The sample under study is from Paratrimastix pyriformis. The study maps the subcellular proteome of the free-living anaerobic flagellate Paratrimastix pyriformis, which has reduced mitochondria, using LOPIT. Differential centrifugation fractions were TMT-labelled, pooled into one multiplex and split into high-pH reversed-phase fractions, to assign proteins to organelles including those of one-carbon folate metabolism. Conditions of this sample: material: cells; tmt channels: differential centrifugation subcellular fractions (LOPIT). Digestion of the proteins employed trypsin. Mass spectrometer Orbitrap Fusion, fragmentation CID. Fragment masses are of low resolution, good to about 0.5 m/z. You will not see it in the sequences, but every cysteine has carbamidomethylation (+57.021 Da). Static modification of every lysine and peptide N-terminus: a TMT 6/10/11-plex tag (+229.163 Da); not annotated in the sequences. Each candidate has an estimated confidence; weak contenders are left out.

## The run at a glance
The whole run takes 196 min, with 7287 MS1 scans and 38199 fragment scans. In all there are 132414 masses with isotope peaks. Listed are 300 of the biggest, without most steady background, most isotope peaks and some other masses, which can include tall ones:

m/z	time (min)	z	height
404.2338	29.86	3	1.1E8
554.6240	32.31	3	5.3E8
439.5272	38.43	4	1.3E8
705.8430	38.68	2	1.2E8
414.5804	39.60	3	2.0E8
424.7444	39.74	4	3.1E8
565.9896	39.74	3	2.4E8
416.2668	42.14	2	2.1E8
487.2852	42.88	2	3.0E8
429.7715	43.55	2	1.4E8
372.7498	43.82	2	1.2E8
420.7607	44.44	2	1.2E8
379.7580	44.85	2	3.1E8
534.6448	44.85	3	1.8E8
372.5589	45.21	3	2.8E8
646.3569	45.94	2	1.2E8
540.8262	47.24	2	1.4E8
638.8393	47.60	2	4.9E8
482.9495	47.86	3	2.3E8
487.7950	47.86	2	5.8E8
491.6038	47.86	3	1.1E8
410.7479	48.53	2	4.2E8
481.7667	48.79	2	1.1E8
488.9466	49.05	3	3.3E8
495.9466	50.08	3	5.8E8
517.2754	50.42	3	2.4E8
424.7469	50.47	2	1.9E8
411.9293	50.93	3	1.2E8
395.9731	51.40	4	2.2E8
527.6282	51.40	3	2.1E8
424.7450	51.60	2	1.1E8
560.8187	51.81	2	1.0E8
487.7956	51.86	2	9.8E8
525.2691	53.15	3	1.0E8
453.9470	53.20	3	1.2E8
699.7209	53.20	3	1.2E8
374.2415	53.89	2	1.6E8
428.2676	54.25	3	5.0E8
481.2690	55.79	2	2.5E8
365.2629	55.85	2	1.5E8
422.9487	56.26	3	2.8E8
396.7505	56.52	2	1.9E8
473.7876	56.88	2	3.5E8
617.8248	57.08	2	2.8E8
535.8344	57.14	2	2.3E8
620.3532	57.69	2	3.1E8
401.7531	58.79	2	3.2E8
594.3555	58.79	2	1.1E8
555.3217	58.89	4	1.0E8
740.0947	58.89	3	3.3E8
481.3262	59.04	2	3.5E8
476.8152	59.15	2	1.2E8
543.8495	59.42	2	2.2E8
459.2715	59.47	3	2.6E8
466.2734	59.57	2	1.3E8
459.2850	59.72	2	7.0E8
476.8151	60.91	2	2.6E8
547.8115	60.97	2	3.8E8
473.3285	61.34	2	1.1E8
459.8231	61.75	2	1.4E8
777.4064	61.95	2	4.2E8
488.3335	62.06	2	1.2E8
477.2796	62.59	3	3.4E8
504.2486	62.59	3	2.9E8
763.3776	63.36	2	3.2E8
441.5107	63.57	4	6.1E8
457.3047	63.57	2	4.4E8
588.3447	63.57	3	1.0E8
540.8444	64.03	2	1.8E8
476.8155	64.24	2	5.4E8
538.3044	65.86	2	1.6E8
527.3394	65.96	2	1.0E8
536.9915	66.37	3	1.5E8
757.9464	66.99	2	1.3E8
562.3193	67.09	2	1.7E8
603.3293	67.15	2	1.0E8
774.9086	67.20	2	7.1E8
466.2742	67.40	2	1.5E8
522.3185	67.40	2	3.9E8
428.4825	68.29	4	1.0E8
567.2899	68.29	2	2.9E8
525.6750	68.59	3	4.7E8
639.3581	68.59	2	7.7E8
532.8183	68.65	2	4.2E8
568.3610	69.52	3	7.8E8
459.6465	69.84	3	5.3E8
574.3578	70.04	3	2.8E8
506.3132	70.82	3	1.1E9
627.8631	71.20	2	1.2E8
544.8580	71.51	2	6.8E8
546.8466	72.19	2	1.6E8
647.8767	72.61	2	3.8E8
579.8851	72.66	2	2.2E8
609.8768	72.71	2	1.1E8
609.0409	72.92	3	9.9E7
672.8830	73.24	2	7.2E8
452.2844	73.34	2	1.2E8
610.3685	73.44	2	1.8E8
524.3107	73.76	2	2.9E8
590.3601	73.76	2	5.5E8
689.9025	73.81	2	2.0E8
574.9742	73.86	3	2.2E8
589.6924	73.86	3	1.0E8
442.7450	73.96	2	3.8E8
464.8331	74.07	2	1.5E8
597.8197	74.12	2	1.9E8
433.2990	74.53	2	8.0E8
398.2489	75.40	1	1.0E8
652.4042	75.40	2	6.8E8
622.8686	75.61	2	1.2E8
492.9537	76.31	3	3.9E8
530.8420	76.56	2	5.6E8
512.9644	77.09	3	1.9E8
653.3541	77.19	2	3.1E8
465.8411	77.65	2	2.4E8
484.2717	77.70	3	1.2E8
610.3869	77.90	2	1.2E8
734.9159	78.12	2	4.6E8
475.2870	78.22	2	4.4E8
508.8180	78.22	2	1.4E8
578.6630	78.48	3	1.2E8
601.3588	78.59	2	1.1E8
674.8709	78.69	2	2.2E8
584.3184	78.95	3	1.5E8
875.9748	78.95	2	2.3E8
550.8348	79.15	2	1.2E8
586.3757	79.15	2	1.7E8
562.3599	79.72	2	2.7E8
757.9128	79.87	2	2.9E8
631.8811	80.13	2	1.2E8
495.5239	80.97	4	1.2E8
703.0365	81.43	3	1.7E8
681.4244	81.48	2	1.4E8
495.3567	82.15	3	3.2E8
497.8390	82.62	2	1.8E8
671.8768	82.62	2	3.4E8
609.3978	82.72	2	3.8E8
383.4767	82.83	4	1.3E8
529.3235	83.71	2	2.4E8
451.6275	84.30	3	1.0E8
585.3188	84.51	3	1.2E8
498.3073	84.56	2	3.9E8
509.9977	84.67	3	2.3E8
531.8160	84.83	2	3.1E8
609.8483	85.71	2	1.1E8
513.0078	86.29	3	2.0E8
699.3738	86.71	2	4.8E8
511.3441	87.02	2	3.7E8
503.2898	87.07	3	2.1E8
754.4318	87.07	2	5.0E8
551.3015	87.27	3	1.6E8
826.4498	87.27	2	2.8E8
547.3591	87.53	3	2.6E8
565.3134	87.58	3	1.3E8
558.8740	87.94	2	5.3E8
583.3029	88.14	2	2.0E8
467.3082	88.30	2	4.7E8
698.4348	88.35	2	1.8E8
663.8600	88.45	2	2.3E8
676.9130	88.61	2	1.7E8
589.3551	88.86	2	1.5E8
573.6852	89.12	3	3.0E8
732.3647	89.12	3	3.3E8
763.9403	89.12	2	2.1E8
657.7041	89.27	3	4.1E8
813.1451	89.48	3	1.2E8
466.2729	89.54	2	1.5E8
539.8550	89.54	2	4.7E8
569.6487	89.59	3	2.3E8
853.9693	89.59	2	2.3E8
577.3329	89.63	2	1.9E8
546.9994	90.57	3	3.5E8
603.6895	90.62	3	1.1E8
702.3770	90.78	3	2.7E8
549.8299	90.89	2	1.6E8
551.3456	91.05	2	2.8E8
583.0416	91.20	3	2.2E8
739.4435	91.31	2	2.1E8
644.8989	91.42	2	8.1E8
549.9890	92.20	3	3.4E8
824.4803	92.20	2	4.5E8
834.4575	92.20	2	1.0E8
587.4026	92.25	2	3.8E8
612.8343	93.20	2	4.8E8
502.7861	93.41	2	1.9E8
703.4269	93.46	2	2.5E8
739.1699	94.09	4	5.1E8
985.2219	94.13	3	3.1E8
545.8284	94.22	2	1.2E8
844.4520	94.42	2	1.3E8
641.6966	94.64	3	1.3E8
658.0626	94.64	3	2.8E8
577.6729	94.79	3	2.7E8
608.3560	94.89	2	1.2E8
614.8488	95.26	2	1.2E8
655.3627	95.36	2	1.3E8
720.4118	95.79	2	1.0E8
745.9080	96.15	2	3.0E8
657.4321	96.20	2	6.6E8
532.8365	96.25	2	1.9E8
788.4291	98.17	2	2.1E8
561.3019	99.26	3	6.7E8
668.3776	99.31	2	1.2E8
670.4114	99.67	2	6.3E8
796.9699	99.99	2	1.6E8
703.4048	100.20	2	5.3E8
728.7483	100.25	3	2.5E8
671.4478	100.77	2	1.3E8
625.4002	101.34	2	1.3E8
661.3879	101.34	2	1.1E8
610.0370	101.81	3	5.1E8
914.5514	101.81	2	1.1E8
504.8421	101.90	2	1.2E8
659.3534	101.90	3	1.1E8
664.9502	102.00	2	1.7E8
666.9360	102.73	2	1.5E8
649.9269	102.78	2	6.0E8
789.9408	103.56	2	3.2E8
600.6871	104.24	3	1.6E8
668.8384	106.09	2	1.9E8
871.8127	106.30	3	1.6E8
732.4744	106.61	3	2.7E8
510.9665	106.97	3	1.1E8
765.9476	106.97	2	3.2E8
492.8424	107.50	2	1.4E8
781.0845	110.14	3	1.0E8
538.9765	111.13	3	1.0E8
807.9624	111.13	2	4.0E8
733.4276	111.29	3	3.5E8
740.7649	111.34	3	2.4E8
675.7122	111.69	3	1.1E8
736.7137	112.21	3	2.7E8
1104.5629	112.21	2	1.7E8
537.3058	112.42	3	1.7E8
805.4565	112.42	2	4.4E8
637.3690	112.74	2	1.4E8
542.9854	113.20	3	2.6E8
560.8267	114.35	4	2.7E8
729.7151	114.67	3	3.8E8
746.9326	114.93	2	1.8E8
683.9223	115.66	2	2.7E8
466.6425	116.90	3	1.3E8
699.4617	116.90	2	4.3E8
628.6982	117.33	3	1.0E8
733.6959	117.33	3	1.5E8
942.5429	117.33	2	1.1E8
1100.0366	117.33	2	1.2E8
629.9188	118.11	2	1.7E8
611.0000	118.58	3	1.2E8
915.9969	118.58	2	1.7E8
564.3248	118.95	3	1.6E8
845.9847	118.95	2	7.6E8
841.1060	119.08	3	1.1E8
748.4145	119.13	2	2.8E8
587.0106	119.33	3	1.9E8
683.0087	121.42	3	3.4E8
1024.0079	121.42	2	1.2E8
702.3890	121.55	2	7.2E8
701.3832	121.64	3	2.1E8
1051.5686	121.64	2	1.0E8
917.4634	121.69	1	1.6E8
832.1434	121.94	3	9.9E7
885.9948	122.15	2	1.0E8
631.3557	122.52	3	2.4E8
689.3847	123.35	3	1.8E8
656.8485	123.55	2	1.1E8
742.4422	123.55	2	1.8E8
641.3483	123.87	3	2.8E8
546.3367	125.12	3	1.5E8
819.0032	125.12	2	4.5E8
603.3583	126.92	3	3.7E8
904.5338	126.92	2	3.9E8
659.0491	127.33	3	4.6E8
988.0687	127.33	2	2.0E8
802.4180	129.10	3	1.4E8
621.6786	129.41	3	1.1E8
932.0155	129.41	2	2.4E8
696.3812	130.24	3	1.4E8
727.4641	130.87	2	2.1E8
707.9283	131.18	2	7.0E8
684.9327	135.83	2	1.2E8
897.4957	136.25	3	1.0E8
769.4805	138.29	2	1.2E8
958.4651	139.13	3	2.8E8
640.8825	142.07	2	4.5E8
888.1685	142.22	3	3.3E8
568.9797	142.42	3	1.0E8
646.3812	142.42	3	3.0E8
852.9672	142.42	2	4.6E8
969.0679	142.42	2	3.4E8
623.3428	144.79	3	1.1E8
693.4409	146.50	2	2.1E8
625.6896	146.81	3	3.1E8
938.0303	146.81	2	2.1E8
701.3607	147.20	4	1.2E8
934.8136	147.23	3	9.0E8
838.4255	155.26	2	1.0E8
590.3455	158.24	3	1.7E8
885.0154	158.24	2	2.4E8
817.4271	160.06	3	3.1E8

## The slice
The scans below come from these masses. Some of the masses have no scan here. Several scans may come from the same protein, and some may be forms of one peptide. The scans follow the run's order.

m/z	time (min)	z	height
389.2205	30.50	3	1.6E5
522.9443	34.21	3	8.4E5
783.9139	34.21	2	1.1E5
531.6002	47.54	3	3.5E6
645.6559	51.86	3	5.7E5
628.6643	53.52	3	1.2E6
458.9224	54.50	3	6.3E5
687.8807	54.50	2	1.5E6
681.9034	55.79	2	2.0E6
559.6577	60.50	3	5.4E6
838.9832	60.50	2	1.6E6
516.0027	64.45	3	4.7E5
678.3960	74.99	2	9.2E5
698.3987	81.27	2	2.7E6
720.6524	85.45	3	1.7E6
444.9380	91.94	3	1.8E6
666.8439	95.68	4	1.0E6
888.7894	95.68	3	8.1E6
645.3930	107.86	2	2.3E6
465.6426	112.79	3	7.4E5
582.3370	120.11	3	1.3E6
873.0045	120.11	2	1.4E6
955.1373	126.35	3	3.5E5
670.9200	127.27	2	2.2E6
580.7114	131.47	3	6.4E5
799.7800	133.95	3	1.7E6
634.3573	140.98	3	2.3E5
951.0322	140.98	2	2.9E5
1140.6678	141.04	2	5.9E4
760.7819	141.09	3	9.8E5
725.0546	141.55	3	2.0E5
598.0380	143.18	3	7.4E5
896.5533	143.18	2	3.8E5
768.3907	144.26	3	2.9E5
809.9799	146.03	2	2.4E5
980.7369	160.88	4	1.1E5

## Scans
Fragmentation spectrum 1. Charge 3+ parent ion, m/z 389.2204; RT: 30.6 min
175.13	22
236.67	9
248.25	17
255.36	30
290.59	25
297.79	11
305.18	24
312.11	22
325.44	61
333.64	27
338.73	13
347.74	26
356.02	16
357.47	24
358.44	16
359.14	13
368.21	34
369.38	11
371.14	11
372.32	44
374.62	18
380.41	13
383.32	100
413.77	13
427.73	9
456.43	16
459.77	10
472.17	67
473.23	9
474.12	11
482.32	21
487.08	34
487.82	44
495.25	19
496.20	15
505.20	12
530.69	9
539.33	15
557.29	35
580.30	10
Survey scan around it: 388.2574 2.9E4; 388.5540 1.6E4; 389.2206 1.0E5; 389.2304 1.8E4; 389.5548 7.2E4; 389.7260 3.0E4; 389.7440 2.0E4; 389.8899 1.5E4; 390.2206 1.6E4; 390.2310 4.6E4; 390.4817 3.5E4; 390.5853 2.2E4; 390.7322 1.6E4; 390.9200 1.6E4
Sequence: ILTHCHR
Match confidence: 98%
Fragment assignments: prec-H2O+++ (383.32), y3+ (472.17), b3+ (557.29), b4++ (347.74), y4++ (305.18), y2+ (312.11), y1+ (175.13), b3-H2O+ (539.33), b5++ (427.73), y3+ isotope (473.23)

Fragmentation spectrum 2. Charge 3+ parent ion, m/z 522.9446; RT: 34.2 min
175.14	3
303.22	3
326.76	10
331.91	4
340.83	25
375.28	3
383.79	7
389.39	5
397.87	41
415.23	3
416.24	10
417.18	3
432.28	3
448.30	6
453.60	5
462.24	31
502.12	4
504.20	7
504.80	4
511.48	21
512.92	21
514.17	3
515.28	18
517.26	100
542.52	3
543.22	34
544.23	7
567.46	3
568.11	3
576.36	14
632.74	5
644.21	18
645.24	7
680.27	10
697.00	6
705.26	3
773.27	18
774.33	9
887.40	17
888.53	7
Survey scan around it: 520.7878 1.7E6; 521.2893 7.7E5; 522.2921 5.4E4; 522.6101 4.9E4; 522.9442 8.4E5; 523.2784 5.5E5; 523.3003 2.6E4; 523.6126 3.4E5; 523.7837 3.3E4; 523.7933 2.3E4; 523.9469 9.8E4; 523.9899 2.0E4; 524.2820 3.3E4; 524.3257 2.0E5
Sequence: NAQHNEEVLQR
Match confidence: 99%
Fragment assignments: prec-H2O+++ (517.26), b5++ (397.87), b3+ (543.22), b6++ (462.24), b4++ (340.83), y8++ (512.92), y6+ (773.27), y5+ (644.21), y4+ (515.28), y7+ (887.40), b8++ (576.36), y3+ (416.24), b4+ (680.27), y6+ isotope (774.33), b3+ isotope (544.23), y7+ isotope (888.53), y5+ isotope (645.24), b10++ (697.00), b9++ (632.74), b2+ (415.23), y2+ (303.22), y1+ (175.14), y3+ isotope (417.18)

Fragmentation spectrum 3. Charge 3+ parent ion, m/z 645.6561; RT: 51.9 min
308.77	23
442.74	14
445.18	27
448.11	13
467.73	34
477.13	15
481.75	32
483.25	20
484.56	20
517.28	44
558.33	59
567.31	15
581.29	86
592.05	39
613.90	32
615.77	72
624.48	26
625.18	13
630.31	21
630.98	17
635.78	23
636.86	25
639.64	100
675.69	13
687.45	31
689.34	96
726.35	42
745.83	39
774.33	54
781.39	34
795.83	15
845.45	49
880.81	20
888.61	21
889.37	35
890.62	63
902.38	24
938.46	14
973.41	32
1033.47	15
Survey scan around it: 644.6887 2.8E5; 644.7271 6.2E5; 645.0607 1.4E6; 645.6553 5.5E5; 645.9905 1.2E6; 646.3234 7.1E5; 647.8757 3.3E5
Sequence: DRDCSVAQSELAQAR
Match confidence: 99%
Fragment assignments: prec-H2O+++ (639.64), b10++ (689.34), b8++ (581.29), b9-H2O++ (615.77), y5+ (558.33), y7+ (774.33), b13++ (845.45), b7++ (517.28), b11++ (745.83), b12++ (781.39), b6++ (481.75), y9+ (973.41), y6+ (687.45), y4+ (445.18), y8+ (902.38), b3++ (308.77), b2-H2O+ (483.25), b14++ (880.81), b7+ (1033.47), y14++ (795.83), y8-H2O++ (442.74), b9++ (625.18)

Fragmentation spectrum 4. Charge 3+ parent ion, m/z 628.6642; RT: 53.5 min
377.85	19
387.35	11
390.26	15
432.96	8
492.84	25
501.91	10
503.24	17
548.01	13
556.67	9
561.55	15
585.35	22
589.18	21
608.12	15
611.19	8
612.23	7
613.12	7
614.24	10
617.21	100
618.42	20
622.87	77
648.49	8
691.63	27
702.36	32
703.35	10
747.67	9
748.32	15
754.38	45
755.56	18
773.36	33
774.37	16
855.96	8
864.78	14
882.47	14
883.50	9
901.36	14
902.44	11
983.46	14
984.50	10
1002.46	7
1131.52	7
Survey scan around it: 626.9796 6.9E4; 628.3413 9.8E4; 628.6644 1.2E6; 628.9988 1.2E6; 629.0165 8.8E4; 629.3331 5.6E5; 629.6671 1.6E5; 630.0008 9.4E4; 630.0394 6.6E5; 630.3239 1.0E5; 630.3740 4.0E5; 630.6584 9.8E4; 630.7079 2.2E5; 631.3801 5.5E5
Sequence: TEELAQTQHNLSQR
Match confidence: 99%
Fragment assignments: y5+ (617.21), prec-H2O+++ (622.87), y6+ (754.38), b5+ (773.36), b4+ (702.36), b10++ (691.63), b3+ (589.18), y6++ (377.85), y6+ isotope (755.56), y4+ (503.24), b5+ isotope (774.37), y3+ (390.26), b11++ (748.32), y8+ (983.46), b6+ (901.36), y7+ (882.47), b5++ (387.35), b7++ (501.91), b4+ isotope (703.35), y9++ or b8-H2O++ (556.67), y7+ isotope (883.50), y11++ (648.49), b7+ (1002.46)

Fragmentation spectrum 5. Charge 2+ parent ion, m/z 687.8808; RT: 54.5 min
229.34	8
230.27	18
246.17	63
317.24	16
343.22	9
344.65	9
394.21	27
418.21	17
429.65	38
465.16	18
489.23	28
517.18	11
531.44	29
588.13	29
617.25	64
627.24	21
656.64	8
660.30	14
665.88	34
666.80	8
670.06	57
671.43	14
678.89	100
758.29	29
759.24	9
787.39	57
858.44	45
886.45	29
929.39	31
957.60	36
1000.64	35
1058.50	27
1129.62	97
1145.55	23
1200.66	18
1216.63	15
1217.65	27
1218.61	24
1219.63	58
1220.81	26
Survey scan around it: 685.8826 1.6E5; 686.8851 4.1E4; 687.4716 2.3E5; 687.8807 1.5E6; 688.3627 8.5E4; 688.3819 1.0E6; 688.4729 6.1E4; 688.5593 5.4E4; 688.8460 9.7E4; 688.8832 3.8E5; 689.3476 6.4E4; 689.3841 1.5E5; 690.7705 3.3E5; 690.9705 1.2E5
Sequence: STAQAVAAAEAR
Match confidence: 99%
Fragment assignments: prec-H2O++ (678.89), b10+ (1129.62), b4+ (617.25), y2+ (246.17), b6+ (787.39), b7+ (858.44), y10+ (957.60), b9+ (1000.64), b8+ (929.39), y6+ (588.13), y8+ (758.29), y9+ (886.45), b3+ (489.23), y11+ (1058.50), b11+ (1200.66), b2+ (418.21), b1+ (317.24), b5-NH3+ (671.43), a5+ (660.30), y5+ (517.18), y8+ isotope (759.24), y2-NH3+ (229.34)

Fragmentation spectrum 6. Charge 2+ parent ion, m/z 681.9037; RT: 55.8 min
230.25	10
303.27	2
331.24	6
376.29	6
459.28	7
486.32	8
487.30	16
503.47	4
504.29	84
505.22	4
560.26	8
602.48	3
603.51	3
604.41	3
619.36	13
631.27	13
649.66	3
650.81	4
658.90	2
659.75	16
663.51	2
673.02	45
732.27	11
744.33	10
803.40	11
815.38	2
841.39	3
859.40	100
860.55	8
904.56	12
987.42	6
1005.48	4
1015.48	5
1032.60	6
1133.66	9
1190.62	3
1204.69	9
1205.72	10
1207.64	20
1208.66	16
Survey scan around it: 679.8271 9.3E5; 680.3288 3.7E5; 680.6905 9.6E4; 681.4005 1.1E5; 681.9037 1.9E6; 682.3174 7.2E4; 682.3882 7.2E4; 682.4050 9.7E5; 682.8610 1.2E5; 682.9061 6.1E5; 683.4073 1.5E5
Sequence: TQTALDQK
Match confidence: 99%
Fragment assignments: b6+ (859.40), y2+ (504.29), prec-H2O++ (673.02), y2-NH3+ (487.30), b4+ (631.27), y3+ (619.36), y6+ (904.56), y5+ (803.40), y4+ (732.27), b5+ (744.33), y2-H2O+ (486.32), b3+ (560.26), b6+ isotope (860.55), b2+ (459.28), y1+ (376.29), y7+ (1032.60), b1+ (331.24), b7+ (987.42), y7-NH3+ (1015.48), y2+ isotope (505.22), y3-NH3+ (602.48), b6-H2O+ (841.39), a1+ (303.27)

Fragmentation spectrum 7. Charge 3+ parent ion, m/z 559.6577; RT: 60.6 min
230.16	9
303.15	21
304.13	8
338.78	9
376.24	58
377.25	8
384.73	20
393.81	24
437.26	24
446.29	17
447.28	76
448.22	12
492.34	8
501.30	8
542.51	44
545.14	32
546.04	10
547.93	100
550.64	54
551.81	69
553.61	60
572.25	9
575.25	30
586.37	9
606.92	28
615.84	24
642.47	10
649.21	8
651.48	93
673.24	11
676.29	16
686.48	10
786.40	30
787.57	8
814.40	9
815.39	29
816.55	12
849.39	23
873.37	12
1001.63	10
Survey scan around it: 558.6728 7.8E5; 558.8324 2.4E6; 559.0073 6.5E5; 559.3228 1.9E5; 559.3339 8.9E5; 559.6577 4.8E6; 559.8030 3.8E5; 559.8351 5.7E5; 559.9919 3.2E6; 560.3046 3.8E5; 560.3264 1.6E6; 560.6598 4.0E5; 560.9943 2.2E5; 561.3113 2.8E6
Sequence: AAAETISQTQAK
Match confidence: 99%
Fragment assignments: b11++ (651.48), y2+ (447.28), b9++ (551.81), y1+ (376.24), y3+ (575.25), b6+ (786.40), b10-H2O++ (606.92), b10++ (615.84), b7++ or y6-H2O++ (437.26), b6++ (393.81), b6-H2O++ (384.73), y6++ (446.29), y4+ (676.29), b7+ (873.37), y2+ isotope (448.22), b5+ (673.24), b11-H2O++ (642.47), b4+ (572.25), y4++ (338.78), y1+ isotope (377.25), b8-H2O++ (492.34), b8++ (501.30), b6+ isotope (787.57)

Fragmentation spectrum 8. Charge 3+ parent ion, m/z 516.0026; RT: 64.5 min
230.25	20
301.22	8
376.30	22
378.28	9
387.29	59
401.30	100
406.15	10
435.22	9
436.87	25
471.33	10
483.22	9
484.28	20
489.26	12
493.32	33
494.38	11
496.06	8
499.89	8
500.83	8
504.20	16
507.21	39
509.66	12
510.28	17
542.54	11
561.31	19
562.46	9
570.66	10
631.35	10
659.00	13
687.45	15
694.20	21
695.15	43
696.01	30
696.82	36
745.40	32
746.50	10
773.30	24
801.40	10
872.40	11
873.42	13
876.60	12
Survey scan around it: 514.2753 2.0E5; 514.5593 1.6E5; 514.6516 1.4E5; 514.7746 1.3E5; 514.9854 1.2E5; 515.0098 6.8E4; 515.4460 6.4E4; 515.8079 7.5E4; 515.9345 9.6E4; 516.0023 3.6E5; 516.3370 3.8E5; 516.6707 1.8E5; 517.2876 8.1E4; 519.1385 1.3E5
Sequence: VKDALGQK
Match confidence: 99%
Fragment assignments: b3++ (401.30), b5++ (493.32), y5+ (745.40), b4++ (436.87), y1+ (376.30), b5-H2O++ (484.28), y3+ (561.31), prec-H2O+++ (510.28), y2+ (504.20), b4+ (872.40), b3+ (801.40), y5+ isotope (746.50), y3+ isotope (562.46), a1+ (301.22)

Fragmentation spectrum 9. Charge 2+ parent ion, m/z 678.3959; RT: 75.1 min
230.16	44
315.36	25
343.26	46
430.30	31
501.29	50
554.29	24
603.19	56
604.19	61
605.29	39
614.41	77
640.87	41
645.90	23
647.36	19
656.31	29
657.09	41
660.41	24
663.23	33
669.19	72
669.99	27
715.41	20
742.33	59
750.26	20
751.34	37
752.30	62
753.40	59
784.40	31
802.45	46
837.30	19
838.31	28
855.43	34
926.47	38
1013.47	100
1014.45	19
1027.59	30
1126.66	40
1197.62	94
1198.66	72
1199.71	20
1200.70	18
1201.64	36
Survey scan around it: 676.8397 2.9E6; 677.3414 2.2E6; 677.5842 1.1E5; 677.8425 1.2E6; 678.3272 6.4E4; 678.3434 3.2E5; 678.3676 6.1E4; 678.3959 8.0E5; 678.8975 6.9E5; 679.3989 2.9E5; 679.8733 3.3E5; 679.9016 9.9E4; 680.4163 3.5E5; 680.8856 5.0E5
Sequence: LSAITSPQGPR
Match confidence: 99%
Fragment assignments: y10+ (1013.47), b4+ (614.41), prec-H2O++ (669.19), y7+ (742.33), b3+ (501.29), b1+ (343.26), b6+ (802.45), y9+ (926.47), y8+ (855.43), b2+ (430.30), b6-H2O+ (784.40), b8+ (1027.59), a1+ (315.36), y5+ (554.29), b5+ (715.41), y10+ isotope (1014.45)

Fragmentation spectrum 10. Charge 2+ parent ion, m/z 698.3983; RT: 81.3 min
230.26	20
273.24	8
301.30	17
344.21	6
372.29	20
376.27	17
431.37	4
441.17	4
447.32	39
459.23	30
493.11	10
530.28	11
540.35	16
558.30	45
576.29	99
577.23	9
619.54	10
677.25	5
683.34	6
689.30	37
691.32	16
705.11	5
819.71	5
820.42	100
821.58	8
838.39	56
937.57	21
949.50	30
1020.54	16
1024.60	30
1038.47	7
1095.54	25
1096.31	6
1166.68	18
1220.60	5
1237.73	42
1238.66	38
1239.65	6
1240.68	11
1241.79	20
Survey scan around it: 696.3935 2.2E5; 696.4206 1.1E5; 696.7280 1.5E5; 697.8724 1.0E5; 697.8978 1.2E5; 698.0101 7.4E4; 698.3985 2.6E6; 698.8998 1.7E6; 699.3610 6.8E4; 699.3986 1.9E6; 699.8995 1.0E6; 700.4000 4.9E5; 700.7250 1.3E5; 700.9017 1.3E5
Sequence: AASVFDEAK
Match confidence: 99%
Fragment assignments: b6+ (820.42), y3+ (576.29), y5+ (838.39), b4+ (558.30), y2+ (447.32), prec-H2O++ (689.30), b3+ (459.23), y7+ (1024.60), b7+ (949.50), y8+ (1095.54), y6+ (937.57), b2+ (372.29), y1+ (376.27), b1+ (301.30), y4+ (691.32), b4-H2O+ (540.35), b8+ (1020.54), a4+ (530.28), y3+ isotope (577.23), a1+ (273.24), b6+ isotope (821.58), a2+ (344.21), b3-H2O+ (441.17), a3+ (431.37)

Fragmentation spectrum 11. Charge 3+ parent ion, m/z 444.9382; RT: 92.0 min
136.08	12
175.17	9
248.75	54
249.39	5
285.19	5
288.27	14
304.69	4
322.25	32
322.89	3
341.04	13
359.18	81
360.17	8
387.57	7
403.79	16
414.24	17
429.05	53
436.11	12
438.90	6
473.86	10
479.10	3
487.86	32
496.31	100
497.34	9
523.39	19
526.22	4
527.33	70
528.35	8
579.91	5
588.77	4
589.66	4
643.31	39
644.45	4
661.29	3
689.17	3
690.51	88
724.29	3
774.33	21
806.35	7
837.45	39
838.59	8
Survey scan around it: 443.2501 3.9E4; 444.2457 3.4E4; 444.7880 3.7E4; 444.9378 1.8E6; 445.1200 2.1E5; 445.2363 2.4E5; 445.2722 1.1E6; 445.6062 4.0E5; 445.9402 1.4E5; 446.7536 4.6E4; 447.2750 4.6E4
Sequence: ALLYFHAIR
Match confidence: 99%
Fragment assignments: y4+ (496.31), b4+ (690.51), y3+ (359.18), b3+ (527.33), y4++ (248.75), y5+ (643.31), b5+ (837.45), y5++ (322.25), b6++ (487.86), b7++ (523.39), b2+ (414.24), y6++ (403.79), y2+ (288.27), immonium Y (136.08), y1+ (175.17), y4+ isotope (497.34), y3+ isotope (360.17), b3+ isotope (528.35), b5+ isotope (838.59), y6+ (806.35), prec-H2O+++ (438.90), b8++ (579.91), y5+ isotope (644.45)

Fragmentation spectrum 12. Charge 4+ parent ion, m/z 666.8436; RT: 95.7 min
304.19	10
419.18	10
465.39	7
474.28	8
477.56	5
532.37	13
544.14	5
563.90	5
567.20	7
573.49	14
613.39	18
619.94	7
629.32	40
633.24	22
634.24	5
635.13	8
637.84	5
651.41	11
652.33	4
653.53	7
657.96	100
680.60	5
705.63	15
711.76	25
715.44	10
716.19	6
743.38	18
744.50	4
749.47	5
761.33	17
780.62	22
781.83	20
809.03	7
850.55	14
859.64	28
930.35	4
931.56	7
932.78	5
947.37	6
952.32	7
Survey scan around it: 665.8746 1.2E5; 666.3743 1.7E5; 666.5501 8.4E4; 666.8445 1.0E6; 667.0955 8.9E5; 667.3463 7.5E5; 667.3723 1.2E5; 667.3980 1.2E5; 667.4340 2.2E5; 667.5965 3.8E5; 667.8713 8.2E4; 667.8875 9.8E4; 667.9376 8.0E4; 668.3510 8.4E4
Sequence: LEGSVDKDGAEGTWQTLDER
Match confidence: 99%
Fragment assignments: b13++ (859.64), b11++ (780.62), y5+ (633.24), y6-H2O+ (743.38), y6+ (761.33), b13-H2O++ (850.55), y4+ (532.37), y2+ (304.19), y3+ (419.18), b5+ (715.44), y7++ (474.28), y11++ (653.53), b12++ (809.03), y7+ (947.37), b9++ (680.60), y5+ isotope (634.24), y6-H2O+ isotope (744.50), y7-NH3+ (930.35)

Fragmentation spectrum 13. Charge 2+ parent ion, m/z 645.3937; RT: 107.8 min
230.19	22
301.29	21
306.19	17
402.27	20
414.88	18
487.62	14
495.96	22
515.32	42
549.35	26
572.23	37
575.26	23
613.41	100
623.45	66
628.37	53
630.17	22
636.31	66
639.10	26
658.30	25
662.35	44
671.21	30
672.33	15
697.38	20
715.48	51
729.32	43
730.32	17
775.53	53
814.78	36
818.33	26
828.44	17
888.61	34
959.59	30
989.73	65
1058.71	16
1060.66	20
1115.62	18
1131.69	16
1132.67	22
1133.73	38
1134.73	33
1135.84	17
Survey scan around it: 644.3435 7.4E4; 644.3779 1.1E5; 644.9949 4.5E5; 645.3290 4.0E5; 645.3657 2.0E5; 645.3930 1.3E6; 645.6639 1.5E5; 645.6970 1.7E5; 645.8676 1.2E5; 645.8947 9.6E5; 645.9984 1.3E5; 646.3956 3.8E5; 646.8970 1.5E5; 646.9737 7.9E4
Sequence: ATLISPFVGR
Match confidence: 99%
Fragment assignments: prec-H2O++ (636.31), y9+ (989.73), y7+ (775.53), b4+ (628.37), b5+ (715.48), y6+ (662.35), b3+ (515.32), y8+ (888.61), b7+ (959.59), y5+ (575.26), b1+ (301.29), b5-H2O+ (697.38), b2+ (402.27), b9+ (1115.62), b8+ (1058.71)

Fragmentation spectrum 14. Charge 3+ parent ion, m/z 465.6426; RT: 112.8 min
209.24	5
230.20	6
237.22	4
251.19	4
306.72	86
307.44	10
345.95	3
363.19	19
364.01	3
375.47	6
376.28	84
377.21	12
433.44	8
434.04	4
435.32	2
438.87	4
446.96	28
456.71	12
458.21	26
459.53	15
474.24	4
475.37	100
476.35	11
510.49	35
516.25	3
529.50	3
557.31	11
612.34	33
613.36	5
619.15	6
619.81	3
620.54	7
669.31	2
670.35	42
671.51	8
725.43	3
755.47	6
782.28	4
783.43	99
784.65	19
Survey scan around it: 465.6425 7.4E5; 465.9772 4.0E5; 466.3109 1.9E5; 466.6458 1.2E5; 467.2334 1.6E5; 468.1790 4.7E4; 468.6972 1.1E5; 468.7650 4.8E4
Sequence: LDVLLHVK
Match confidence: 99%
Fragment assignments: y2+ (475.37), b5+ (783.43), y3++ (306.72), y1+ (376.28), b4+ (670.35), b7++ (510.49), y3+ (612.34), b2+ (458.21), y4++ (363.19), prec-H2O+++ (459.53), y1+ isotope (377.21), y2+ isotope (476.35), b3+ (557.31), b4+ isotope (671.51), y3+ isotope (613.36), y4+ (725.43)

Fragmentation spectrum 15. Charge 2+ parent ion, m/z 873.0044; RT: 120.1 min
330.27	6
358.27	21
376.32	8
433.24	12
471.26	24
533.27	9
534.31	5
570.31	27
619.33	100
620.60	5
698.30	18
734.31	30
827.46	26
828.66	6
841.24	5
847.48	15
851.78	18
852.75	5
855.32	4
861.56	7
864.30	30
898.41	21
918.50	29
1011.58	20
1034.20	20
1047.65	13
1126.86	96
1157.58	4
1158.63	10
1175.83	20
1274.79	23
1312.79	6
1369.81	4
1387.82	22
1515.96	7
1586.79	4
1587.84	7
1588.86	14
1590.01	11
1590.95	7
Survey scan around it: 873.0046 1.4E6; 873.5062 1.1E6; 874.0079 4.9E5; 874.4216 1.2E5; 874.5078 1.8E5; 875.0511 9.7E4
Sequence: QLVQEAIDWGK
Match confidence: 99%
Fragment assignments: y3+ (619.33), b8+ (1126.86), prec-H2O++ (864.30), y4+ (734.31), y6+ (918.50), b3+ (570.31), b5+ (827.46), b2+ (471.26), y9+ (1274.79), y10+ (1387.82), b1+ (358.27), b6+ (898.41), b7+ (1011.58), y8+ (1175.83), b4+ (698.30), y5+ (847.48), y7+ (1047.65), y2+ (433.24), y8-NH3+ (1158.63), y1+ (376.32), a1+ (330.27), b9+ (1312.79), y8-H2O+ (1157.58)

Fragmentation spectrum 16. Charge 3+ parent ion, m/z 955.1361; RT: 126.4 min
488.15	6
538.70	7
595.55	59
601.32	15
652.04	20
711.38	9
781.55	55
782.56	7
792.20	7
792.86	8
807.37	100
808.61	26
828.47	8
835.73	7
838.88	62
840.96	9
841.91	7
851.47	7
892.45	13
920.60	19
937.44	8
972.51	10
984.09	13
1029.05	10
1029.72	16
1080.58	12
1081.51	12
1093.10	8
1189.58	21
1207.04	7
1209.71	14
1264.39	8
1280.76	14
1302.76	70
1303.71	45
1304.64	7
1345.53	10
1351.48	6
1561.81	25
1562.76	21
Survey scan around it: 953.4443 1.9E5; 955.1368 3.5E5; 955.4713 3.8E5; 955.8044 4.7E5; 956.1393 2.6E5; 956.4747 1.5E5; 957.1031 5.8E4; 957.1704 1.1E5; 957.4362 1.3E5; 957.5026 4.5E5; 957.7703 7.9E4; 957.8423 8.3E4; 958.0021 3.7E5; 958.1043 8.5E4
Sequence: NSGISCNNLLPLAAECLPEENYR
Match confidence: 90%
Fragment assignments: y6+ (807.37), b10+ (1302.76), b9++ (595.55), y13++ (781.55), b10+ isotope (1303.71), y13+ (1561.81), y13+ isotope (1562.76), b9+ (1189.58), b10++ (652.04), y7+ (920.60), b4+ (601.32), y9+ (1209.71), y10+ (1280.76), b15++ (892.45), y8+ (1080.58), b17++ (1029.05), b22++ (1345.53), b16++ (972.51), b13++ (792.86), b20++ (1207.04), b3+ (488.15), y11+ (1351.48)

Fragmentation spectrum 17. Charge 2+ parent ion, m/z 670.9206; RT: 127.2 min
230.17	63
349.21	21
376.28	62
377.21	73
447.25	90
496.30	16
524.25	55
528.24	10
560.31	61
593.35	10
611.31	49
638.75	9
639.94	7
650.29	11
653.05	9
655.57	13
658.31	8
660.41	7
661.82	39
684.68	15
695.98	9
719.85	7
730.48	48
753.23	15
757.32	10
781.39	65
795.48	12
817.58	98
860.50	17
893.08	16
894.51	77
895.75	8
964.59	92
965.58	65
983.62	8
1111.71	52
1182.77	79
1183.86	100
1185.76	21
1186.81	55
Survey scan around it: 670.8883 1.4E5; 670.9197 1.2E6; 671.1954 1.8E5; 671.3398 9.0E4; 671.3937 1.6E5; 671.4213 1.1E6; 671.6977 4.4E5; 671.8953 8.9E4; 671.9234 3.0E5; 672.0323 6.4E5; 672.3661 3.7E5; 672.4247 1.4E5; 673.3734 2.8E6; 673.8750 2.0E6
Sequence: FFSGLLAK
Match confidence: 99%
Fragment assignments: y6+ (817.58), y7+ (964.59), y2+ (447.25), b6+ (894.51), b1+ (377.21), b5+ (781.39), y1+ (376.28), y3+ (560.31), b2+ (524.25), b3+ (611.31), y5+ (730.48), prec-H2O++ (661.82), a1+ (349.21), a2+ (496.30), b4-H2O+ (650.29), b3-H2O+ (593.35)

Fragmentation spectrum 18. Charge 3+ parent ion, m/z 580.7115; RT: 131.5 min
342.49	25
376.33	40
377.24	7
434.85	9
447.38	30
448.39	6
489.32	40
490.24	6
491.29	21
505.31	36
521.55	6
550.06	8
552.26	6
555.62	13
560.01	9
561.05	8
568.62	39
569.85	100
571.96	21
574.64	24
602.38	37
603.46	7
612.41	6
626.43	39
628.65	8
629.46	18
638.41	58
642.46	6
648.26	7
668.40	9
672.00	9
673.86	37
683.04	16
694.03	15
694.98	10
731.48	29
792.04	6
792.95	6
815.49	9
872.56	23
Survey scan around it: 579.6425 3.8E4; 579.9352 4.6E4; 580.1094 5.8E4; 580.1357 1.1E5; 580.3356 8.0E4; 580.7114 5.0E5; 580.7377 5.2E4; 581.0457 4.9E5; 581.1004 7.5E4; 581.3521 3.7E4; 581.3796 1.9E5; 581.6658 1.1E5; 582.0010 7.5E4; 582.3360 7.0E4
Sequence: LIVLFGHEILK
Match confidence: 99%
Fragment assignments: b8++ (569.85), y1+ (376.33), y2+ (489.32), b9++ (626.43), y3+ (602.38), b10-H2O++ (673.86), b7++ (505.31), y4+ (731.48), prec-H2O+++ (574.64), b6+ (872.56), b10++ (683.04), b5+ (815.49), b4+ (668.40), y5++ (434.85), y3+ isotope (603.46), y1+ isotope (377.24), y2+ isotope (490.24)

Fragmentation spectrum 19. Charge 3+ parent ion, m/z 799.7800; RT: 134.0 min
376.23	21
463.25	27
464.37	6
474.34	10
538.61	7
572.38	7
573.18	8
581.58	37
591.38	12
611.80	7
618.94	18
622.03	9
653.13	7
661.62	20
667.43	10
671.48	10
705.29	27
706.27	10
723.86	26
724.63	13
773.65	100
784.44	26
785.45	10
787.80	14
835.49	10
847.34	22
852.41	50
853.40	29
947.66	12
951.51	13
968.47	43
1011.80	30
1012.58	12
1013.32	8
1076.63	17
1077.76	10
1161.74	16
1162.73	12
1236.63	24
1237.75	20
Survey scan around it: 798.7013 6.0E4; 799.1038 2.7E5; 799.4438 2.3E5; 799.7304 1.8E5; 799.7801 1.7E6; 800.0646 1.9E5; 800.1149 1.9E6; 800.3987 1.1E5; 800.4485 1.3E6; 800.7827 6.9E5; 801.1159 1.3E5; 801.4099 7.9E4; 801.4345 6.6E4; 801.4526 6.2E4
Sequence: VAGTILYECPLVFNQSK
Match confidence: 99%
Fragment assignments: b12++ (773.65), y5+ (852.41), b15++ (968.47), y8++ (581.58), b16++ (1011.80), y5+ isotope (853.40), y4+ (705.29), y2+ (463.25), b6+ (784.44), b11++ (723.86), b9+ (1236.63), b13++ (847.34), y1+ (376.23), y9++ (661.62), b9+ isotope (1237.75), b9++ (618.94), b8+ (1076.63), y8+ (1161.74), y6+ (951.51), b7+ (947.66), y3+ (591.38), y8+ isotope (1162.73), y5-NH3+ (835.49), b5+ (671.48), y4+ isotope (706.27), b8+ isotope (1077.76), b10++ (667.43), b7++ (474.34), b6+ isotope (785.45), b8++ (538.61), y8-H2O++ (572.38), y2+ isotope (464.37)

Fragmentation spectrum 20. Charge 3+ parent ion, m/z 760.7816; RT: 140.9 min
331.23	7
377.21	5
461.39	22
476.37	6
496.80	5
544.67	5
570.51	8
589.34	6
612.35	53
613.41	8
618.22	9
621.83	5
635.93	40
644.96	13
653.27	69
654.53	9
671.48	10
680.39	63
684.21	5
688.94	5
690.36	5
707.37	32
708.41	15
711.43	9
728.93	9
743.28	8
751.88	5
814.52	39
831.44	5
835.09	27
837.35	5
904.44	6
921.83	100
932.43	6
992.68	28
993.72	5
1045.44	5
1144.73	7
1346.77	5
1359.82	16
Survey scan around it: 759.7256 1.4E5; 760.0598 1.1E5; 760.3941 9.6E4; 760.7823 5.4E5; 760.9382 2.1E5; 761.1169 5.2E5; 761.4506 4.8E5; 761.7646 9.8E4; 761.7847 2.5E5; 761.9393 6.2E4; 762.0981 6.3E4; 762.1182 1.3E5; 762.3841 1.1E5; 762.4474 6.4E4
Sequence: TPPQPPGPSSLAPLVPLLNR
Match confidence: 90%
Fragment assignments: y8+ (921.83), b4+ (653.27), b12++ (680.39), y5+ (612.35), b11-H2O++ (635.93), y16++ (814.52), y9+ (992.68), b15++ (835.09), y8++ (461.39), b12+ or y13-NH3+ (1359.82), b11++ (644.96), b12-H2O++ (671.48), b13++ (728.93), y6+ (711.43), y5+ isotope (613.41), b1+ (331.23), b7+ (904.44), y9++ (496.80), y9+ isotope (993.72), y13++ (688.94)

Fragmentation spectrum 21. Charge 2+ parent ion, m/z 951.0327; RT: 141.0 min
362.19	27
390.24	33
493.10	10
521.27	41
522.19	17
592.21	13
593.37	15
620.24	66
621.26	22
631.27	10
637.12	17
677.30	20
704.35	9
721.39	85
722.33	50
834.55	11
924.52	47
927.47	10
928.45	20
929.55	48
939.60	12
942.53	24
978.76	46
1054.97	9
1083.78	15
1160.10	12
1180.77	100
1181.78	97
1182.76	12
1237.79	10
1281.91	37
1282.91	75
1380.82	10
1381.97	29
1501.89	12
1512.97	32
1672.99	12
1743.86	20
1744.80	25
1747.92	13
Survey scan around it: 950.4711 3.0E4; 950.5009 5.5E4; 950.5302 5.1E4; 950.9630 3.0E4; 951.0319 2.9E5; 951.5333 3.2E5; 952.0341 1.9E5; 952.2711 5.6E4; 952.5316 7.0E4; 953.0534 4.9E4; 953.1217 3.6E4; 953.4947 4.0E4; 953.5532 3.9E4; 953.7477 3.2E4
Sequence: CMVTPGVGQLVEILR
Match confidence: 90%
Fragment assignments: y11+ (1180.77), b4+ (721.39), b3+ (620.24), b4+ isotope (722.33), b2+ (521.27), y12+ (1281.91), b1+ (390.24), a1+ (362.19), b3+ isotope (621.26), b2+ isotope (522.19), y10+ (1083.78), a3+ (592.21), y8+ (927.47), y13+ (1380.82), b4-NH3+ (704.35)

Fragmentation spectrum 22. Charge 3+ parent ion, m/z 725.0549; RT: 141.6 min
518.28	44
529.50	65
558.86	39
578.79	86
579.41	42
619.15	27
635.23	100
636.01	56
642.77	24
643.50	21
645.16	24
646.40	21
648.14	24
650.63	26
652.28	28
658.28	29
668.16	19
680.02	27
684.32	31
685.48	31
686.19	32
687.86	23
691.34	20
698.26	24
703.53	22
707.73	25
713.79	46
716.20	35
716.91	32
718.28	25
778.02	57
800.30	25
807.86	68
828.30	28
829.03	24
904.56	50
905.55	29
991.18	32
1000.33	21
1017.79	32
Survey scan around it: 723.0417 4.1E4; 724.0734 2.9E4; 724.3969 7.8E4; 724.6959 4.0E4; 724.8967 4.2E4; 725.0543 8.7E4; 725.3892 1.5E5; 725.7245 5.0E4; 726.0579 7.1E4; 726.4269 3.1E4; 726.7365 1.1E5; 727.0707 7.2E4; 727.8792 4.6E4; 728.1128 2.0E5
Sequence: DNNLQDAGVIWVTETLR
Match confidence: 99%
Fragment assignments: b10++ (635.23), b9++ (578.79), b8++ (529.50), b12++ (778.02), y7+ (904.56), y4+ (518.28), y9++ (558.86), b4+ (686.19), b16-H2O++ (991.18), y7+ isotope (905.55), b13++ (828.30), y5+ (619.15), y6+ (718.28), b16++ or b7+ (1000.33)

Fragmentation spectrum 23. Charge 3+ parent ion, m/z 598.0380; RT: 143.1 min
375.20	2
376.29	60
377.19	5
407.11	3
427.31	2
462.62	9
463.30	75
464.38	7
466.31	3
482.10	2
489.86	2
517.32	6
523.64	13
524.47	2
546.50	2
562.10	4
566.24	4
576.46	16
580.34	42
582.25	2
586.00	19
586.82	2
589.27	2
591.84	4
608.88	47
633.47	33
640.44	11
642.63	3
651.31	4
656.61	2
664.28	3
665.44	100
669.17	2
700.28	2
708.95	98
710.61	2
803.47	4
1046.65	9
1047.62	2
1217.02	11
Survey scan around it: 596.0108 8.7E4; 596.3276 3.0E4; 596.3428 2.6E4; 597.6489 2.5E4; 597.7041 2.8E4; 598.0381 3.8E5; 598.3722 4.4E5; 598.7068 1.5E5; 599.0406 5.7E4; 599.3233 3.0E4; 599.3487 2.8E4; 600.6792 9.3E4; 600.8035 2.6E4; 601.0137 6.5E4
Sequence: LIALYQDLGISK
Match confidence: 99%
Fragment assignments: b10++ (665.44), b11++ (708.95), y2+ (463.30), y1+ (376.29), b9++ (608.88), b8++ (580.34), y4+ (633.47), y3+ (576.46), b7++ (523.64), b4+ (640.44), b7+ (1046.65), y2+ isotope (464.38), y1+ isotope (377.19), b5+ (803.47), b6++ (466.31), b7+ isotope (1047.62), b10-H2O++ (656.61)

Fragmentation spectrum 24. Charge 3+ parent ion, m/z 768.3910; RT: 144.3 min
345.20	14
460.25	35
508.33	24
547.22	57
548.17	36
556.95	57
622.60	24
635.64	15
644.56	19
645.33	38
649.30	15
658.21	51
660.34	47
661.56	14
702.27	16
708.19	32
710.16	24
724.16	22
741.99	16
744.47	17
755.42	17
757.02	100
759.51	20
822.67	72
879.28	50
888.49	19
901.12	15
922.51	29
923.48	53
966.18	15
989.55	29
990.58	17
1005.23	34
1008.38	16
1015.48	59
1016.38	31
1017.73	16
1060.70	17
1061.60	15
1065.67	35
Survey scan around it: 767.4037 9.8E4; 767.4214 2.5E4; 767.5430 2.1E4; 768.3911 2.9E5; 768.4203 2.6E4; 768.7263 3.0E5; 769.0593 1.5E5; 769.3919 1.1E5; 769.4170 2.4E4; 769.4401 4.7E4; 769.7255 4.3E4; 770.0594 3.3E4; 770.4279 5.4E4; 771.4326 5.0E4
Sequence: WELNENPMATDLLSDGIR
Match confidence: 99%
Fragment assignments: b11-H2O++ (757.02), b12++ (822.67), b6+ (1015.48), y5+ (547.22), b9++ or b3+ (658.21), b13++ (879.28), y6+ (660.34), y12++ (645.33), y4+ (460.25), b10++ (708.19), b6+ isotope (1016.38), b14++ (922.51), y9+ (989.55), b6++ (508.33), y8+ (888.49), y7-H2O+ or b4-NH3+ (755.42), y9+ isotope (990.58), b16++ (1008.38), y13++ (702.27), y3+ (345.20)

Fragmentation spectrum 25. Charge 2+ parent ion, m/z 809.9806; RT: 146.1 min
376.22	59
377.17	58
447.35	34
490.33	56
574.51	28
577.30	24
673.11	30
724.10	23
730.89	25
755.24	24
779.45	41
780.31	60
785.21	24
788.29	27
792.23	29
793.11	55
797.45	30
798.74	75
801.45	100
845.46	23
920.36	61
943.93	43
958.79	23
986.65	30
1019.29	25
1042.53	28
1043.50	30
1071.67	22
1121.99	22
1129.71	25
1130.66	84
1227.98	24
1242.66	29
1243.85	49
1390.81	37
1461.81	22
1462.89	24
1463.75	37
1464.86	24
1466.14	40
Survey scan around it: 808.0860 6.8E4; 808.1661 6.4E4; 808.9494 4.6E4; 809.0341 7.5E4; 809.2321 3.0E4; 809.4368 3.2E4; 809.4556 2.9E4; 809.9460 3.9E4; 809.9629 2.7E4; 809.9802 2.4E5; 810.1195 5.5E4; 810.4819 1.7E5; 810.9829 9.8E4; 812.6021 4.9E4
Sequence: FLSGPLIISTWR
Match confidence: 35%
Fragment assignments: b2+ (490.33), y11+ (1242.66), y9+ (1042.53), y10+ (1129.71), b3+ (577.30)

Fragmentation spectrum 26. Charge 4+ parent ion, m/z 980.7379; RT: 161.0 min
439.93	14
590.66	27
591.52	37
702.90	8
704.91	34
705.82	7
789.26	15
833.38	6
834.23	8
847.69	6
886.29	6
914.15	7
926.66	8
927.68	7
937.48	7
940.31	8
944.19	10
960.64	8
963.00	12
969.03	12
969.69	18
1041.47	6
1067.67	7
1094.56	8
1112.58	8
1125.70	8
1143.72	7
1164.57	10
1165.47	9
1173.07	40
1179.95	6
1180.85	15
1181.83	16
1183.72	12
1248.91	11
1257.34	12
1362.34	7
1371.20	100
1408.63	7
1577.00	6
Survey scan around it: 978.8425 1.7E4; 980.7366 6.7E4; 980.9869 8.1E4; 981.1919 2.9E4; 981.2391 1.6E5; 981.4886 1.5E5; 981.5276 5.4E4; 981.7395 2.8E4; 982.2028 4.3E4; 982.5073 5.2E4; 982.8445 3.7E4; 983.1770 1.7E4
Sequence: ILILTLGNIPAAESYCAENAPAPGAAADGDSDDVYR
Match confidence: 60%
Fragment assignments: b20++ (1173.07), y14++ (704.91), y16++ (789.26), b9+ (1180.85), y11+ (1183.72), y10-H2O+ (1094.56), y8+ (926.66), y10+ (1112.58), b8+ (1067.67), y14+ (1408.63), y9+ (1041.47), y16+ (1577.00)

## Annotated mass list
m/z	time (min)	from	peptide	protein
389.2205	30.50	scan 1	ILTHCHR	Uncharacterized protein (A0ABQ8UFX9)
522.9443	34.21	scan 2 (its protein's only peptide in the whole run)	NAQHNEEVLQR	Sperm microtubule inner protein 1 C-terminal domain-containing protein (A0ABQ8UL44) (rests on one peptide)
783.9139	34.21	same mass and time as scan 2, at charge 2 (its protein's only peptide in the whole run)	NAQHNEEVLQR	Sperm microtubule inner protein 1 C-terminal domain-containing protein (A0ABQ8UL44) (rests on one peptide)
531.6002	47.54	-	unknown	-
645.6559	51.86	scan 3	DRDCSVAQSELAQAR	E3 ubiquitin-protein ligase HECTD1 (A0ABQ8UEP8)
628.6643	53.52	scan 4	TEELAQTQHNLSQR	E3 ubiquitin-protein ligase HECTD1 (A0ABQ8UEP8)
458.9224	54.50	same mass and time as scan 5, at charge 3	STAQAVAAAEAR	Transaldolase (A0ABQ8UW30)
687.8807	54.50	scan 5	STAQAVAAAEAR	Transaldolase (A0ABQ8UW30)
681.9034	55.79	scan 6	TQTALDQK	E3 ubiquitin-protein ligase HECTD1 (A0ABQ8UEP8)
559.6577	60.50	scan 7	AAAETISQTQAK	E3 ubiquitin-protein ligase HECTD1 (A0ABQ8UEP8)
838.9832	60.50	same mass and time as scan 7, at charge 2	AAAETISQTQAK	E3 ubiquitin-protein ligase HECTD1 (A0ABQ8UEP8)
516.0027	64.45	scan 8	VKDALGQK	E3 ubiquitin-protein ligase HECTD1 (A0ABQ8UEP8)
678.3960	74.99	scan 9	LSAITSPQGPR	Uncharacterized protein (A0ABQ8UFH6)
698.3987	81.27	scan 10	AASVFDEAK	Uncharacterized protein (A0ABQ8UFH6)
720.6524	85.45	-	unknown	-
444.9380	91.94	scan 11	ALLYFHAIR	Auxin transport protein BIG (A0ABQ8UE97)
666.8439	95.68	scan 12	LEGSVDKDGAEGTWQTLDER	E3 ubiquitin-protein ligase HECTD1 (A0ABQ8UEP8)
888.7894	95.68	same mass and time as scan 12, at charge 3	LEGSVDKDGAEGTWQTLDER	E3 ubiquitin-protein ligase HECTD1 (A0ABQ8UEP8)
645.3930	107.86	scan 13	ATLISPFVGR	Transaldolase (A0ABQ8UW30)
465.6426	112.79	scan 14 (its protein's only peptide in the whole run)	LDVLLHVK	Flagellar associated protein (A0ABQ8USZ6) (rests on one peptide)
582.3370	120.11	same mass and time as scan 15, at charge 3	QLVQEAIDWGK	Transaldolase (A0ABQ8UW30)
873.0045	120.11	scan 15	QLVQEAIDWGK	Transaldolase (A0ABQ8UW30)
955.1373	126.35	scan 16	NSGISCNNLLPLAAECLPEENYR	Auxin transport protein BIG (A0ABQ8UE97)
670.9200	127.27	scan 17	FFSGLLAK	Uncharacterized protein (A0ABQ8UFH6)
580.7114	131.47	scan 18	LIVLFGHEILK	Transaldolase (A0ABQ8UW30)
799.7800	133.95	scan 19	VAGTILYECPLVFNQSK	Uncharacterized protein (A0ABQ8U8L7)
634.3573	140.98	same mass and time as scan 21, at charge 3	CMVTPGVGQLVEILR	Uncharacterized protein (A0ABQ8UFH6)
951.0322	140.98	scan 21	CMVTPGVGQLVEILR	Uncharacterized protein (A0ABQ8UFH6)
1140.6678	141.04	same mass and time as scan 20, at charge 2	TPPQPPGPSSLAPLVPLLNR	Uncharacterized protein (A0ABQ8UFH6)
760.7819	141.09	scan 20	TPPQPPGPSSLAPLVPLLNR	Uncharacterized protein (A0ABQ8UFH6)
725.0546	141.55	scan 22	DNNLQDAGVIWVTETLR	Uncharacterized protein (A0ABQ8UFX9)
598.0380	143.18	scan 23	LIALYQDLGISK	Transaldolase (A0ABQ8UW30)
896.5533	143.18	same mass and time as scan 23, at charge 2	LIALYQDLGISK	Transaldolase (A0ABQ8UW30)
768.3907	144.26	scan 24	WELNENPMATDLLSDGIR	Transaldolase (A0ABQ8UW30)
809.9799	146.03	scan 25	FLSGPLIISTWR (only a guess)	Uncharacterized protein (A0ABQ8U8L7), if the peptide is right
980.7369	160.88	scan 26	ILILTLGNIPAAESYCAENAPAPGAAADGDSDDVYR (uncertain)	Transaldolase (A0ABQ8UW30), if the peptide is right

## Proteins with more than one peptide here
- Scans 1 and 22: 2 peptides of Uncharacterized protein (PAPYR_8592, A0ABQ8UFX9). These scans cover residues 230-246 and 393-399 of its 558 residues.
- Scans 3, 4, 6, 7, 8 and 12: 6 peptides of E3 ubiquitin-protein ligase HECTD1 (PAPYR_9172, A0ABQ8UEP8). These scans cover residues 177-190, 228-239, 315-322, 340-347, 401-415 and 692-711 of its 794 residues.
- Scans 5, 13, 15, 18, 23 and 24: 6 peptides of Transaldolase (PAPYR_925, A0ABQ8UW30). These scans cover residues 540-550, 568-578, 606-617, 651-672 and 777-794 of its 812 residues. Scan 26 may belong here too.
- Scans 9, 10, 17, 20 and 21: 5 peptides of Uncharacterized protein (PAPYR_6281, A0ABQ8UFH6). These scans cover residues 238-248, 516-530, 596-604, 727-734 and 749-768 of its 809 residues.
- Scans 11 and 16: 2 peptides of Auxin transport protein BIG (PAPYR_8636, A0ABQ8UE97). These scans cover residues 502-524 and 662-670 of its 820 residues.